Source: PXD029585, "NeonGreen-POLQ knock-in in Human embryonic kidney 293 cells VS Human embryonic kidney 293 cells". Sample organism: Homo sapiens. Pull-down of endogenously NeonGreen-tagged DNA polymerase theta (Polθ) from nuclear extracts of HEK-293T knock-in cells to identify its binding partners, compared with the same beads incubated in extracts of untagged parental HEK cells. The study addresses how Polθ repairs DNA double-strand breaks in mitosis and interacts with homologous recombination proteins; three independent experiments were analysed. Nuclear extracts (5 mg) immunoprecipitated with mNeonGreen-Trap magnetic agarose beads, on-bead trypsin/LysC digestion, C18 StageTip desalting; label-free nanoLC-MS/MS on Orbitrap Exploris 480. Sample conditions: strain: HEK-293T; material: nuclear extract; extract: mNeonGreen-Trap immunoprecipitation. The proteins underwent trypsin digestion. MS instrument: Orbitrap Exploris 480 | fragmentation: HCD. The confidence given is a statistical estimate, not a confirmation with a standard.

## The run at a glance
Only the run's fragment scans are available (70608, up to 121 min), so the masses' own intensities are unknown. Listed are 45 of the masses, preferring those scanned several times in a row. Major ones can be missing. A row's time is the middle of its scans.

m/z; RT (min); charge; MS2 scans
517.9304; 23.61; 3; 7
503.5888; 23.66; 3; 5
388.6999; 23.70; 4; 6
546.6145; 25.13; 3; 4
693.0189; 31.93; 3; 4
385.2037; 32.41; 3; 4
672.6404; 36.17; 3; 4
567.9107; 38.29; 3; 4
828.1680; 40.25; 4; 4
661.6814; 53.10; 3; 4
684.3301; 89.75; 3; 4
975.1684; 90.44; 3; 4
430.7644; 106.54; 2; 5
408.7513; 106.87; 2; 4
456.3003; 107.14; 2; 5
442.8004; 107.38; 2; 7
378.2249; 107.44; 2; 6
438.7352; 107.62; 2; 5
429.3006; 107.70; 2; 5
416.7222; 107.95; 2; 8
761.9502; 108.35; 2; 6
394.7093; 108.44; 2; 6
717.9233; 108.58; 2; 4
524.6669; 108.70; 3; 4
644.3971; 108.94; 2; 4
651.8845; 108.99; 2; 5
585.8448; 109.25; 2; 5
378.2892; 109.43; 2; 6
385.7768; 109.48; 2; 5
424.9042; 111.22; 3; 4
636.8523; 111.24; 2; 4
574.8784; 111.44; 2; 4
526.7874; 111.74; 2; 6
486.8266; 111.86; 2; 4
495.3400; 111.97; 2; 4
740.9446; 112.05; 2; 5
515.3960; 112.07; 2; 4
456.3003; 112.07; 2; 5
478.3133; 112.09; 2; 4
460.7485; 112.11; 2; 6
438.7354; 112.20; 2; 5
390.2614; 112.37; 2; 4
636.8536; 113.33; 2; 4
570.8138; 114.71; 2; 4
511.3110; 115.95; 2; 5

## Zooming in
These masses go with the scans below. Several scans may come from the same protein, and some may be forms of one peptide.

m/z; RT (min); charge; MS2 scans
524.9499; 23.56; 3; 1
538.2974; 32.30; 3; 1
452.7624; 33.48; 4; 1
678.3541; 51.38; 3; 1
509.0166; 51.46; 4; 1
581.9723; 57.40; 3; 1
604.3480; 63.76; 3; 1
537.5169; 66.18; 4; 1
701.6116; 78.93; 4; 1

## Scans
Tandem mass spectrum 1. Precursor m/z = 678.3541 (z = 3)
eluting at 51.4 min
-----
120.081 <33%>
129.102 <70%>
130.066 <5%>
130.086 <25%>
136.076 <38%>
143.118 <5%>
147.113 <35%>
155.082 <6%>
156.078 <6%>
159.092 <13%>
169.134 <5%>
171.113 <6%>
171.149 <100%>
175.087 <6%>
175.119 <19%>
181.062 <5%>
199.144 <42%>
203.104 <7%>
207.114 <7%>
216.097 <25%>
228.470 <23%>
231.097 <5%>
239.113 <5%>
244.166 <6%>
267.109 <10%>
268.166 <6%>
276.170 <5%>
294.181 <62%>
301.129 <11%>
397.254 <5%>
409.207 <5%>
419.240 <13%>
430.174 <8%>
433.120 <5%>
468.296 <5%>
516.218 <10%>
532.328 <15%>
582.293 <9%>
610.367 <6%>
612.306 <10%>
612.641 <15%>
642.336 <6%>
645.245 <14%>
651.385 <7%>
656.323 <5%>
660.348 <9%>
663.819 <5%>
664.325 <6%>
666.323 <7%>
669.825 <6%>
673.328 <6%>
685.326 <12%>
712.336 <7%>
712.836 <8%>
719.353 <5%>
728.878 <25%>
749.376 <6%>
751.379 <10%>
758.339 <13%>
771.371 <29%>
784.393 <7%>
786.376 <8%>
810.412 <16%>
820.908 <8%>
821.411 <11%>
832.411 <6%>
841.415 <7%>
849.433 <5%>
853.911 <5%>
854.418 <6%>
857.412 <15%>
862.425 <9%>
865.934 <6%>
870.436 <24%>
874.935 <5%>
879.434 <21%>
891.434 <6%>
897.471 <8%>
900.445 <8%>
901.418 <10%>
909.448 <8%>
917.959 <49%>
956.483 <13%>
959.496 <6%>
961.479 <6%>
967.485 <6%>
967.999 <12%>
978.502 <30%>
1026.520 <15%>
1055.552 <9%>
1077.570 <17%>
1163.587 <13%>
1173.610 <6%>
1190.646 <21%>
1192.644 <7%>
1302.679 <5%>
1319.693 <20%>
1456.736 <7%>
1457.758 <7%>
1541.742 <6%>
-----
Marked peaks: y1+ +K at 147.113 | y2+ +F at 294.181 | y3+ +D at 409.207 | y6+ +ARD at 751.379 | y7+ +Q at 879.434 | y8+ +V at 978.502 | y9+ +V at 1077.570 | y10+ +L at 1190.646 | y11+ +E at 1319.693 | y11++ at 660.348 | y12+ +H at 1456.736 | y12++ at 728.878 | y13++ +Y at 810.412 | y15++ +SQ at 917.959 | y15+++ at 612.306 | y16++ +V at 967.485 | b2+ +VV at 199.144 | b8+ at 956.483 | b9+ +V at 1055.552 | b15++ at 870.436 | y1-H2O+ at 129.102 | y1-NH3+ at 130.086 | y2-H2O+ at 276.170 | y8-NH3+ at 961.479 | y10-NH3+ at 1173.610 | y11-NH3+ at 1302.679 | y14-NH3++ at 865.934 | y15-NH3++ at 909.448 | b3-H2O+ at 268.166 | a2+ at 171.149 | internal SQ at 216.097 | internal HE-CO at 239.113 | internal HE at 267.109 | internal YH at 301.129 | internal YHE at 430.174 | internal SQYH at 516.218 | F immonium at 120.081 | Y immonium at 136.076 | y15+++ isotope at 612.641
Ranking:
- VVSQYHELVVQARDDFK	0.99

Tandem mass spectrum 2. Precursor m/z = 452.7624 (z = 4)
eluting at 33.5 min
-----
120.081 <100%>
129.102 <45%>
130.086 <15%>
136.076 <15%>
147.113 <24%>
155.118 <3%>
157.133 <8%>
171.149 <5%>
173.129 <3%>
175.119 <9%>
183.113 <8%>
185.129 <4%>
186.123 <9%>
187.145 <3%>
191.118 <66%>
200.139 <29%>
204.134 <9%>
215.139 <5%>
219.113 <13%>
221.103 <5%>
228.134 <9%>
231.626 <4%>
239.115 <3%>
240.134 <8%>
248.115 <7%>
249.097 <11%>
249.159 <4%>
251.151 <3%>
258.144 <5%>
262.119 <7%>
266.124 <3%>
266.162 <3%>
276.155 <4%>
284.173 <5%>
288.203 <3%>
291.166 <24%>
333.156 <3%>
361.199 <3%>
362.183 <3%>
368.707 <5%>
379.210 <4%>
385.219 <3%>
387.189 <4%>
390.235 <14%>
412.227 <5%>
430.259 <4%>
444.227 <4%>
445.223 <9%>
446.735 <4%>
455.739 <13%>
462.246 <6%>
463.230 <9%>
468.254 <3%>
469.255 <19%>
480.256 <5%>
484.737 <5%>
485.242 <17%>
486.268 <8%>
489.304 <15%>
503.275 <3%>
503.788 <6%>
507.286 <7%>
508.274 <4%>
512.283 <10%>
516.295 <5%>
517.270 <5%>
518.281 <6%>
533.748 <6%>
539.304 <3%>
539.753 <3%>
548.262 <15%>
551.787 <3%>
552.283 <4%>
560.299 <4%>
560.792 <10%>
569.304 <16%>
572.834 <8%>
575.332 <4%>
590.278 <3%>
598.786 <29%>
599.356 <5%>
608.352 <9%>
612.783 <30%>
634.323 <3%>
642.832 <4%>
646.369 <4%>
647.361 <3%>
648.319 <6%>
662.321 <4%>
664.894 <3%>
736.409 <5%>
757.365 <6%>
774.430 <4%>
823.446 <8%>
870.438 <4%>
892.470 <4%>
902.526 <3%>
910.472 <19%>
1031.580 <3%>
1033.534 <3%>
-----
Marked peaks: y1+ +K at 147.113 | y2+ +E at 276.155 | y4+ +LE at 518.281 | y5+ +K at 646.369 | y6+ +Q at 774.430 | y7+ +K at 902.526 | y8+ +E at 1031.580 | y8++ at 516.295 | y9++ +L at 572.834 | y10++ +A at 608.352 | y11++ +L at 664.894 | b2+ +QH at 266.124 | b3+ +I at 379.210 | b4+ +T at 480.256 | y1-H2O+ at 129.102 | y1-NH3+ at 130.086 | y2-H2O+ at 258.144 | y3-H2O+ at 387.189 | y8-H2O++ at 507.286 | b2-H2O+ at 248.115 | b2-NH3+ at 249.097 | b3-H2O+ at 361.199 | b3-NH3+ at 362.183 | b4-H2O+ at 462.246 | b4-NH3+ at 463.230 | b4-H2O++ at 231.626 | b5-H2O+ at 575.332 | b6-NH3+ at 647.361
Ranking:
- QHITLALEKQKLEEK	0.99
Looks chimeric with: AFNISSHLTTHK/3 at m/z 452.57, with b2+ at 219.113 | y2+ at 284.173 | b3+ at 333.156 | y3+ at 385.219 | y4+ at 486.268 | y6+ at 736.409 | b7+ at 757.365 | y7+ at 823.446 | y8+ at 910.472

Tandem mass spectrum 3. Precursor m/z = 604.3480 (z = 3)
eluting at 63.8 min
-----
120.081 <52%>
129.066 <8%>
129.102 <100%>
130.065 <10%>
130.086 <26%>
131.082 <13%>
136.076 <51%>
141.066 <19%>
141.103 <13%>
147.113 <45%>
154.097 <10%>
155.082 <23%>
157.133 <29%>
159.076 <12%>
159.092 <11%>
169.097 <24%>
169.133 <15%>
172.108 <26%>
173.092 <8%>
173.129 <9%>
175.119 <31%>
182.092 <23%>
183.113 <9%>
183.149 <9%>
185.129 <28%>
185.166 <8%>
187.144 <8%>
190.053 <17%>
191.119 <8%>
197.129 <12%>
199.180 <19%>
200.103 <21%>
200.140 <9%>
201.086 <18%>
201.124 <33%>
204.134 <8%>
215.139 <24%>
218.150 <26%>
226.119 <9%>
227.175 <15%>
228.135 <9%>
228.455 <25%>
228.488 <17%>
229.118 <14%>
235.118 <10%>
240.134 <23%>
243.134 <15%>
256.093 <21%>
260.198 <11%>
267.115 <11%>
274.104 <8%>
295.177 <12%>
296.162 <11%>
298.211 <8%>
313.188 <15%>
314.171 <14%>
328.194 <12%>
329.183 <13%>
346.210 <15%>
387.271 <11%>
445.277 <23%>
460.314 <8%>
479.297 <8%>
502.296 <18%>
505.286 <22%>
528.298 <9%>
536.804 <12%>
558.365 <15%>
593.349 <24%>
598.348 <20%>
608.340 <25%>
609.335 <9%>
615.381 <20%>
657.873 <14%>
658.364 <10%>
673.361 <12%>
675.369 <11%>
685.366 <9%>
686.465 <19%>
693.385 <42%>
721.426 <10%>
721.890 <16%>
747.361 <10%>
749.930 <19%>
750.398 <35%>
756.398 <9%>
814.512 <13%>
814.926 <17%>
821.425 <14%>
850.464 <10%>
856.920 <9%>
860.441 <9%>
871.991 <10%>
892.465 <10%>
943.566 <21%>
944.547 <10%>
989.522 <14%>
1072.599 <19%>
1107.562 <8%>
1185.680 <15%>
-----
Marked peaks: y1+ +K at 147.113 | y2+ +A at 218.150 | y3+ +Q at 346.210 | y4+ +V at 445.277 | y5+ +I at 558.365 | y6+ +K at 686.465 | y7+ +Q at 814.512 | y8+ +E at 943.566 | y9+ +E at 1072.599 | y9++ at 536.804 | y10+ +L at 1185.680 | y10++ at 593.349 | y11++ +E at 657.873 | y12++ +A at 693.385 | y13++ +L at 749.930 | b2+ +QA at 200.103 | b3+ +L at 313.188 | y1-H2O+ at 129.102 | y1-NH3+ at 130.086 | y2-H2O+ at 200.140 | y2-NH3+ at 201.124 | y3-NH3+ at 329.183 | y9-NH3++ at 528.298 | b2-H2O+ at 182.092 | b3-H2O+ at 295.177 | b3-NH3+ at 296.162 | b5-H2O+ at 479.297 | b6-H2O+ at 608.340 | b6-NH3+ at 609.335 | b7-H2O+ at 721.426 | b8-H2O+ at 850.464 | b10-H2O+ at 1107.562 | b12-NH3++ at 675.369 | a2+ at 172.108 | p-H2O+++ at 598.348 | internal ALL at 298.211 | internal LAE at 314.171
Ranking:
- QALLAELEEQKIVQAK	0.99

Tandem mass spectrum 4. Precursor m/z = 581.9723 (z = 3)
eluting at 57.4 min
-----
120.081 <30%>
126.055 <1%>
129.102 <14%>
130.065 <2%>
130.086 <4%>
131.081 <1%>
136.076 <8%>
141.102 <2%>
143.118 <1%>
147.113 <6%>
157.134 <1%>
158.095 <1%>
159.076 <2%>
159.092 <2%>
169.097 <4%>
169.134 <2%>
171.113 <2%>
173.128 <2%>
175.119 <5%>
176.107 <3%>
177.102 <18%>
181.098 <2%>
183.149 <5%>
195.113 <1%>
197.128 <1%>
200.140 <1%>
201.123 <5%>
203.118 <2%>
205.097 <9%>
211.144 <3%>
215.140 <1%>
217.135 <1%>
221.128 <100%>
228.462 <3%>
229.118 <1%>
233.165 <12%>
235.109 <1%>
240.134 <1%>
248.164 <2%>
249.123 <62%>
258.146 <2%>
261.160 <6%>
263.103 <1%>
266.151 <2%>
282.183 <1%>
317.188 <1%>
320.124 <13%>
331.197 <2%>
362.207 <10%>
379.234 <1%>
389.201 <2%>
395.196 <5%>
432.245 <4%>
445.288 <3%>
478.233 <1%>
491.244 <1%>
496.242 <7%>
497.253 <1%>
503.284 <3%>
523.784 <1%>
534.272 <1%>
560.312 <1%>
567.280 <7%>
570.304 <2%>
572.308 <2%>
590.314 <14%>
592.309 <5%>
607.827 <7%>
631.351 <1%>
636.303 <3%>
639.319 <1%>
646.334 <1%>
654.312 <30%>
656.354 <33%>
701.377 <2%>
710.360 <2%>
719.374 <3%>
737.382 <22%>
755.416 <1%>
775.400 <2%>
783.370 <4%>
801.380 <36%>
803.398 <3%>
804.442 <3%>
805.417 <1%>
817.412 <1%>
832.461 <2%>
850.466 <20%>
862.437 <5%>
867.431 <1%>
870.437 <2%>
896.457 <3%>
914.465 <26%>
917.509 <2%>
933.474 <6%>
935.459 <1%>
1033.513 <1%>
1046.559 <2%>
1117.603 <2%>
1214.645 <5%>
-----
Marked peaks: y1+ +K at 147.113 | y4+ +AAR at 445.288 | y5+ +D at 560.312 | y6+ +A at 631.351 | y8+ +GS at 775.400 | y9+ +S at 862.437 | y10+ +A at 933.474 | y11+ +L at 1046.559 | y11++ at 523.784 | y12+ +A at 1117.603 | y13+ +P at 1214.645 | y13++ at 607.827 | y14++ +P at 656.354 | b2+ +GF at 205.097 | b3+ +D at 320.124 | y1-H2O+ at 129.102 | y1-NH3+ at 130.086 | a2+ at 177.102 | internal PPA at 266.151 | internal PAL at 282.183 | internal LPPA at 379.234 | F immonium at 120.081
Ranking:
- GFDLPPALASGSADAARK	0.99
Looks chimeric with: TFLFSATM(ox)TK/2 at m/z 581.79, with b2+ at 249.123 | b3+ at 362.207 | y3+ at 395.196 | y4+ at 496.242 | y5+ at 567.280 | y6+ at 654.312 | y7+ at 801.380 | y8+ at 914.465

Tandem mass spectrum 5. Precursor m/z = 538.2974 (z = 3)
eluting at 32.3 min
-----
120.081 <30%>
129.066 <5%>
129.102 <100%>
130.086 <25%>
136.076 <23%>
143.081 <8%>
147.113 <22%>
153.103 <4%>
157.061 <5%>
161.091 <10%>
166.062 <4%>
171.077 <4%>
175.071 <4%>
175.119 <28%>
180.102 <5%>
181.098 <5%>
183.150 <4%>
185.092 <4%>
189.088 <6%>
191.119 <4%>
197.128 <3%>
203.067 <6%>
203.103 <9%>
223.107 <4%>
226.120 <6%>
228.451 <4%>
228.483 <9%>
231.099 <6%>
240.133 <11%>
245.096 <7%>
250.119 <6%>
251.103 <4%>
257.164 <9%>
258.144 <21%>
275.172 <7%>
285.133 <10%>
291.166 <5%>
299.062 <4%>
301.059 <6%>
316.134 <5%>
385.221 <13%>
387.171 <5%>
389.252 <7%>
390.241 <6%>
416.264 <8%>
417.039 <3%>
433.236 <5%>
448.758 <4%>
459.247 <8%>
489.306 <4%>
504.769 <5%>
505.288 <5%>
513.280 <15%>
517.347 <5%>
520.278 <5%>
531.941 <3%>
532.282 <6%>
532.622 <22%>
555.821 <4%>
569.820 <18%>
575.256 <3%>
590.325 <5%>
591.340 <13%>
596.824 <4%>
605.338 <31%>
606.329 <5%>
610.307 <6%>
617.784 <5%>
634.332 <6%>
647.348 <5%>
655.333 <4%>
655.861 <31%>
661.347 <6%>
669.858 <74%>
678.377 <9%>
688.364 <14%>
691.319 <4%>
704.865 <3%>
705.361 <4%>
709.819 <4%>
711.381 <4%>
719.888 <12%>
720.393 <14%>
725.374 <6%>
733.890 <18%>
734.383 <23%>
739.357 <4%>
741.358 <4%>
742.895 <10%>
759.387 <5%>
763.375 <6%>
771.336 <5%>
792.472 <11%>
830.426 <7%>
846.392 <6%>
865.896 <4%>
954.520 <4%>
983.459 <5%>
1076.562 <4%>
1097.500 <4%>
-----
Marked peaks: y1+ +K at 147.113 | y2+ +Q at 275.172 | b3+ +RID at 385.221 | b4+ +Q at 513.280 | b7++ +LNR at 448.758 | b9++ +EL at 569.820 | b10++ +A at 605.338 | b11++ +E at 669.858 | b12++ +Q at 733.890 | y1-H2O+ at 129.102 | y1-NH3+ at 130.086 | y2-NH3+ at 258.144 | y10-NH3++ at 606.329 | y12-H2O++ at 719.888 | b8-NH3++ at 504.769 | b10-NH3++ at 596.824 | b11-NH3++ at 661.347 | b12-NH3++ at 725.374 | p-NH3+++ at 532.622 | y12-H2O++ isotope at 720.393
Ranking:
- RIDQLNRELAEQK	0.99

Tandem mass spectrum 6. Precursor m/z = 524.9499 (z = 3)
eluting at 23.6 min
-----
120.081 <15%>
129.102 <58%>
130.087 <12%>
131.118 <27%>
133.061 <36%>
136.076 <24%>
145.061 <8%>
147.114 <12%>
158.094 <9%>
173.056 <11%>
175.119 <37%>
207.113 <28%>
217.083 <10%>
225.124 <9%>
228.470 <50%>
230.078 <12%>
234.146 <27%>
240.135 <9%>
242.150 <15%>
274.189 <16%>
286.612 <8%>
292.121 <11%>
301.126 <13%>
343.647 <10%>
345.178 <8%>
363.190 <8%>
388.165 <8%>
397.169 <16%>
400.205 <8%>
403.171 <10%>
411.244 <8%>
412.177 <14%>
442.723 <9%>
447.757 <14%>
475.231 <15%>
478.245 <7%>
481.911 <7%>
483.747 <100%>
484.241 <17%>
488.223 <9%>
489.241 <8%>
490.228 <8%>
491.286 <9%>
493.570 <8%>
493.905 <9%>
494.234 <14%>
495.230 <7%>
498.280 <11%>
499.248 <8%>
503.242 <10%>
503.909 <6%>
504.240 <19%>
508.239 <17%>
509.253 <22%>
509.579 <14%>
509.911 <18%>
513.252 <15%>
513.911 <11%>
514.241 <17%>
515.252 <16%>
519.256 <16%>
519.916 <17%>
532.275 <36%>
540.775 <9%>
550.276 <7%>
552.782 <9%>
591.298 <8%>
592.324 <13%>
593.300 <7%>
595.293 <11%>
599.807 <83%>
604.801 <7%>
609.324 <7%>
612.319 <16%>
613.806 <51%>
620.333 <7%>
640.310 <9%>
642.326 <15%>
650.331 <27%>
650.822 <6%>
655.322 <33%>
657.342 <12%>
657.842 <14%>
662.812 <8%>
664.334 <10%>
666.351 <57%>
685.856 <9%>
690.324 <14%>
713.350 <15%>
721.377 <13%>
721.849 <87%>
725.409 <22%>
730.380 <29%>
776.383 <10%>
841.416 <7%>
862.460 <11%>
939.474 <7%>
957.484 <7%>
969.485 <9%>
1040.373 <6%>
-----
Marked peaks: y1+ +K at 147.114 | y2+ +S at 234.146 | y3+ +E at 363.190 | y4+ +K at 491.286 | y5+ +E at 620.333 | y9++ at 552.782 | y10++ +I at 609.324 | y11++ +N at 666.351 | y12++ +Q at 730.380 | b2+ +LQ at 242.150 | y1-H2O+ at 129.102 | y1-NH3+ at 130.087 | y3-H2O+ at 345.178 | y11-H2O++ at 657.342 | y11-NH3++ at 657.842 | y12-H2O++ at 721.377 | b2-NH3+ at 225.124
Ranking:
- LQNIRDNVEKESK	0.90

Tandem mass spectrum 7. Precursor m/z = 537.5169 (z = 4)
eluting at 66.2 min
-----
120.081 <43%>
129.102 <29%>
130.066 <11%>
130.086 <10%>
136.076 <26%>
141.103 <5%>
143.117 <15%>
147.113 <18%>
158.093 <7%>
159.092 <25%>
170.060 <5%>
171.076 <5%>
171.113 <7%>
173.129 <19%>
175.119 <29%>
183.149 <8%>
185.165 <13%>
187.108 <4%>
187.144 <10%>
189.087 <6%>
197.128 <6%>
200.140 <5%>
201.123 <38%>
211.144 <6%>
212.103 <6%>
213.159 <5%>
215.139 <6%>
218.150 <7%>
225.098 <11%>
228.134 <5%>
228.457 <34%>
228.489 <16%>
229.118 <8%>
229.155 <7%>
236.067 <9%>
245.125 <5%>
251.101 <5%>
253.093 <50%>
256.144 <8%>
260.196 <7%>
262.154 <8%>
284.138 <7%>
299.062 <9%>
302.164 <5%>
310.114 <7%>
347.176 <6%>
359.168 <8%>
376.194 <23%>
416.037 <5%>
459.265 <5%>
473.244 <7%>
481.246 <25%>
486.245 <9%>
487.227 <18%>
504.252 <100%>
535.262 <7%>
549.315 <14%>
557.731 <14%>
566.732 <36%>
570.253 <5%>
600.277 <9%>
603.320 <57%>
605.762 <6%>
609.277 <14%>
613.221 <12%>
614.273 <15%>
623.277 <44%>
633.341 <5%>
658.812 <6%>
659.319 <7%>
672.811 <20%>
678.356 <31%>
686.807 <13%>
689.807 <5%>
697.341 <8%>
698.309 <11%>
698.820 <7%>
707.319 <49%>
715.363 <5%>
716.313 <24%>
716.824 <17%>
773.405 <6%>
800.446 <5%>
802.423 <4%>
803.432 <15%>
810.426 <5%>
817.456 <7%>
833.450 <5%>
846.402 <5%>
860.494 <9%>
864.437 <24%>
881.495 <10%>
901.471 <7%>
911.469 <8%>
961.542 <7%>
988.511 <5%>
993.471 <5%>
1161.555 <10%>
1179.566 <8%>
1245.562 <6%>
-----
Marked peaks: y1+ +R at 175.119 | y2+ +S at 262.154 | y3+ +N at 376.194 | y4+ +Q at 504.252 | y5+ +V at 603.320 | y5++ at 302.164 | y7+ +SL at 803.432 | b2+ +DH at 253.093 | b3+ +G at 310.114 | b6+ +TSD at 613.221 | b10++ at 566.732 | b11++ +L at 623.277 | b12++ +V at 672.811 | y1-NH3+ at 158.093 | y2-NH3+ at 245.125 | y3-NH3+ at 359.168 | y4-H2O+ at 486.245 | y4-NH3+ at 487.227 | b10-H2O++ at 557.731 | b11-H2O++ at 614.273 | b13-H2O++ at 707.319 | a2+ at 225.098 | internal TS-H2O at 171.076 | internal SL-CO at 173.129 | internal LV-CO at 185.165 | internal VS at 187.108 | internal TS at 189.087 | internal VQ-CO at 200.140 | internal SL at 201.123 | internal LV at 213.159 | internal VQ at 228.134 | F immonium at 120.081
Ranking:
- DHGTSDFRESLVSLVQNSR	0.99

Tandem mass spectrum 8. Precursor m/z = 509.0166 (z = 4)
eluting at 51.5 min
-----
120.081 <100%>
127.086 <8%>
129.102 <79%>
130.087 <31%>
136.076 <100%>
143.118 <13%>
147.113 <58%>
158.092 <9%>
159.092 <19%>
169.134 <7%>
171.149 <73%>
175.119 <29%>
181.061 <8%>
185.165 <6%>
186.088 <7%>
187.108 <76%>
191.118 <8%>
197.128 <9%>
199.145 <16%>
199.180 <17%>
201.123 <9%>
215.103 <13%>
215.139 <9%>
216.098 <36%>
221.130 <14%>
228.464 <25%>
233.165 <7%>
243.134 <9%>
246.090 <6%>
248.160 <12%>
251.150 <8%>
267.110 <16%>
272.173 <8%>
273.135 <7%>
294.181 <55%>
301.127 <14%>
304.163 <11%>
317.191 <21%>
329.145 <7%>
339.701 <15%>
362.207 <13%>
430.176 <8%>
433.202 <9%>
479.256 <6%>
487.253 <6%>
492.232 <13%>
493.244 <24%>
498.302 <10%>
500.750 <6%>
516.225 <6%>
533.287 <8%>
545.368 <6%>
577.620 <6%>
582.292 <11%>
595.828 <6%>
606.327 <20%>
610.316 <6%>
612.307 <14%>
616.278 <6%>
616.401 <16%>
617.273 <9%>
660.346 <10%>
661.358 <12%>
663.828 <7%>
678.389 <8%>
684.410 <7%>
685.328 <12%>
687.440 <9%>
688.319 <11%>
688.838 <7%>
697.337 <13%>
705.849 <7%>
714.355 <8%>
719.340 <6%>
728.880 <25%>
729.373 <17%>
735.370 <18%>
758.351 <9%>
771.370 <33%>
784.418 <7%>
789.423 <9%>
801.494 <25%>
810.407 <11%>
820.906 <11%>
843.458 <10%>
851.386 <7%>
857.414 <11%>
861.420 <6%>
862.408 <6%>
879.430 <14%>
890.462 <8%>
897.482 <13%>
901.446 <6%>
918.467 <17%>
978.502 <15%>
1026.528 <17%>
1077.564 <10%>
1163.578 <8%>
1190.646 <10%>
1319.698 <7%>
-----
The same neutral mass as scan 1, at another charge and at about the same time. Shared peaks include that scan's y8+, y9+, y10+, y11+, y11++, y12++, y13++ and y15+++.
Marked peaks: y1+ +K at 147.113 | y2+ +F at 294.181 | y7+ at 879.430 | y8+ +V at 978.502 | y9+ +V at 1077.564 | y10+ +L at 1190.646 | y10++ at 595.828 | y11+ +E at 1319.698 | y11++ at 660.346 | y12++ +H at 728.880 | y13++ +Y at 810.407 | y15+++ +SQ at 612.307 | b2+ +VV at 199.145 | b6+ at 714.355 | y1-H2O+ at 129.102 | y1-NH3+ at 130.087 | y7-H2O+ at 861.420 | y7-NH3+ at 862.408 | b6-NH3+ at 697.337 | a2+ at 171.149 | F immonium at 120.081 | Y immonium at 136.076
Ranking:
- VVSQYHELVVQARDDFK	0.99

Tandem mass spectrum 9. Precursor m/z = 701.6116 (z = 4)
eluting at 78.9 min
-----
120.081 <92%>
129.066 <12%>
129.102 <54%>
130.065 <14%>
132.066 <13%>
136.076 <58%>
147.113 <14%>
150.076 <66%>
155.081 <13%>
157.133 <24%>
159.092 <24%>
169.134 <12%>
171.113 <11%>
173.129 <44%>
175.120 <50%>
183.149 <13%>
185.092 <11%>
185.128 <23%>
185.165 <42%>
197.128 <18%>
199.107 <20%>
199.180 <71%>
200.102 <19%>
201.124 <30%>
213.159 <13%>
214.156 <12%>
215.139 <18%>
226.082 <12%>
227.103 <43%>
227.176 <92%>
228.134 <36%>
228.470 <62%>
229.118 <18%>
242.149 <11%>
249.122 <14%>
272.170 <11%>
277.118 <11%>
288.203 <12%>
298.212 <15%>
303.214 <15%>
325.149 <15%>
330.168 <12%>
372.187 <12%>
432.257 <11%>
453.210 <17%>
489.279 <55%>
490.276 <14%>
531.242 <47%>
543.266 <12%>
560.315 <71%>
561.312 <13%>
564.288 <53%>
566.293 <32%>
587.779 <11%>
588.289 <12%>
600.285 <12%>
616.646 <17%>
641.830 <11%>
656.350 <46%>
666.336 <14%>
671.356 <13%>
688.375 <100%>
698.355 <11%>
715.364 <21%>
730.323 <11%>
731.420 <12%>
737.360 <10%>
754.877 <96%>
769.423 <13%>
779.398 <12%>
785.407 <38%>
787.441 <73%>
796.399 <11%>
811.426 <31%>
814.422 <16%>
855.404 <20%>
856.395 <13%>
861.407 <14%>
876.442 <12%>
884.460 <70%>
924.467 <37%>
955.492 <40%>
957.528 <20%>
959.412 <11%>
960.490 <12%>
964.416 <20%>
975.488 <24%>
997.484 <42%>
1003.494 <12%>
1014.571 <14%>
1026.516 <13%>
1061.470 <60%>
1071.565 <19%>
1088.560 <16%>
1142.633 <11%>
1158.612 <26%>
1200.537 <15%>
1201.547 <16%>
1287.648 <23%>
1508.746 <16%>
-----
Marked peaks: y1+ +R at 175.120 | y2+ +K at 303.214 | y3+ +E at 432.257 | y5+ +WL at 731.420 | y7+ +ED at 975.488 | y10++ +GHL at 641.830 | y12+ +PE at 1508.746 | y12++ at 754.877 | y13++ +L at 811.426 | y15++ +PE at 924.467 | y15+++ at 616.646 | b4+ at 543.266 | b5+ +L at 656.350 | b7+ +LD at 884.460 | b8+ +A at 955.492 | W immonium at 159.092
Ranking:
- AREWLLDAPELPEGHLEDWLEKR at M+1	0.99

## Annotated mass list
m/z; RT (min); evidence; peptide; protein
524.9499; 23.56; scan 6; LQNIRDNVEKESK; MIS12
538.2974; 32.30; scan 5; RIDQLNRELAEQK; IMMT
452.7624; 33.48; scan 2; QHITLALEKQKLEEK; IMMT
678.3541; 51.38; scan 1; VVSQYHELVVQARDDFK; IMMT
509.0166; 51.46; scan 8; VVSQYHELVVQARDDFK; IMMT
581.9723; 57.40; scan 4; GFDLPPALASGSADAARK; HOXA10
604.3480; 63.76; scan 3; QALLAELEEQKIVQAK; MIS12
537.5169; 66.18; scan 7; DHGTSDFRESLVSLVQNSR; MIS12
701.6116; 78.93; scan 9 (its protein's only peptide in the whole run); AREWLLDAPELPEGHLEDWLEKR at M+1; ZMAT5 (rests on one peptide)

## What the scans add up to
- Scans 1, 2, 5 and 8: 3 peptides of MICOS complex subunit MIC60 (IMMT, Q16891). These scans cover residues 354-370, 411-423 and 428-442 of its 758 residues.
- Scans 3, 6 and 7: 3 peptides of Protein MIS12 homolog (MIS12, Q9H081). These scans cover residues 136-151, 168-186 and 188-200 of its 205 residues.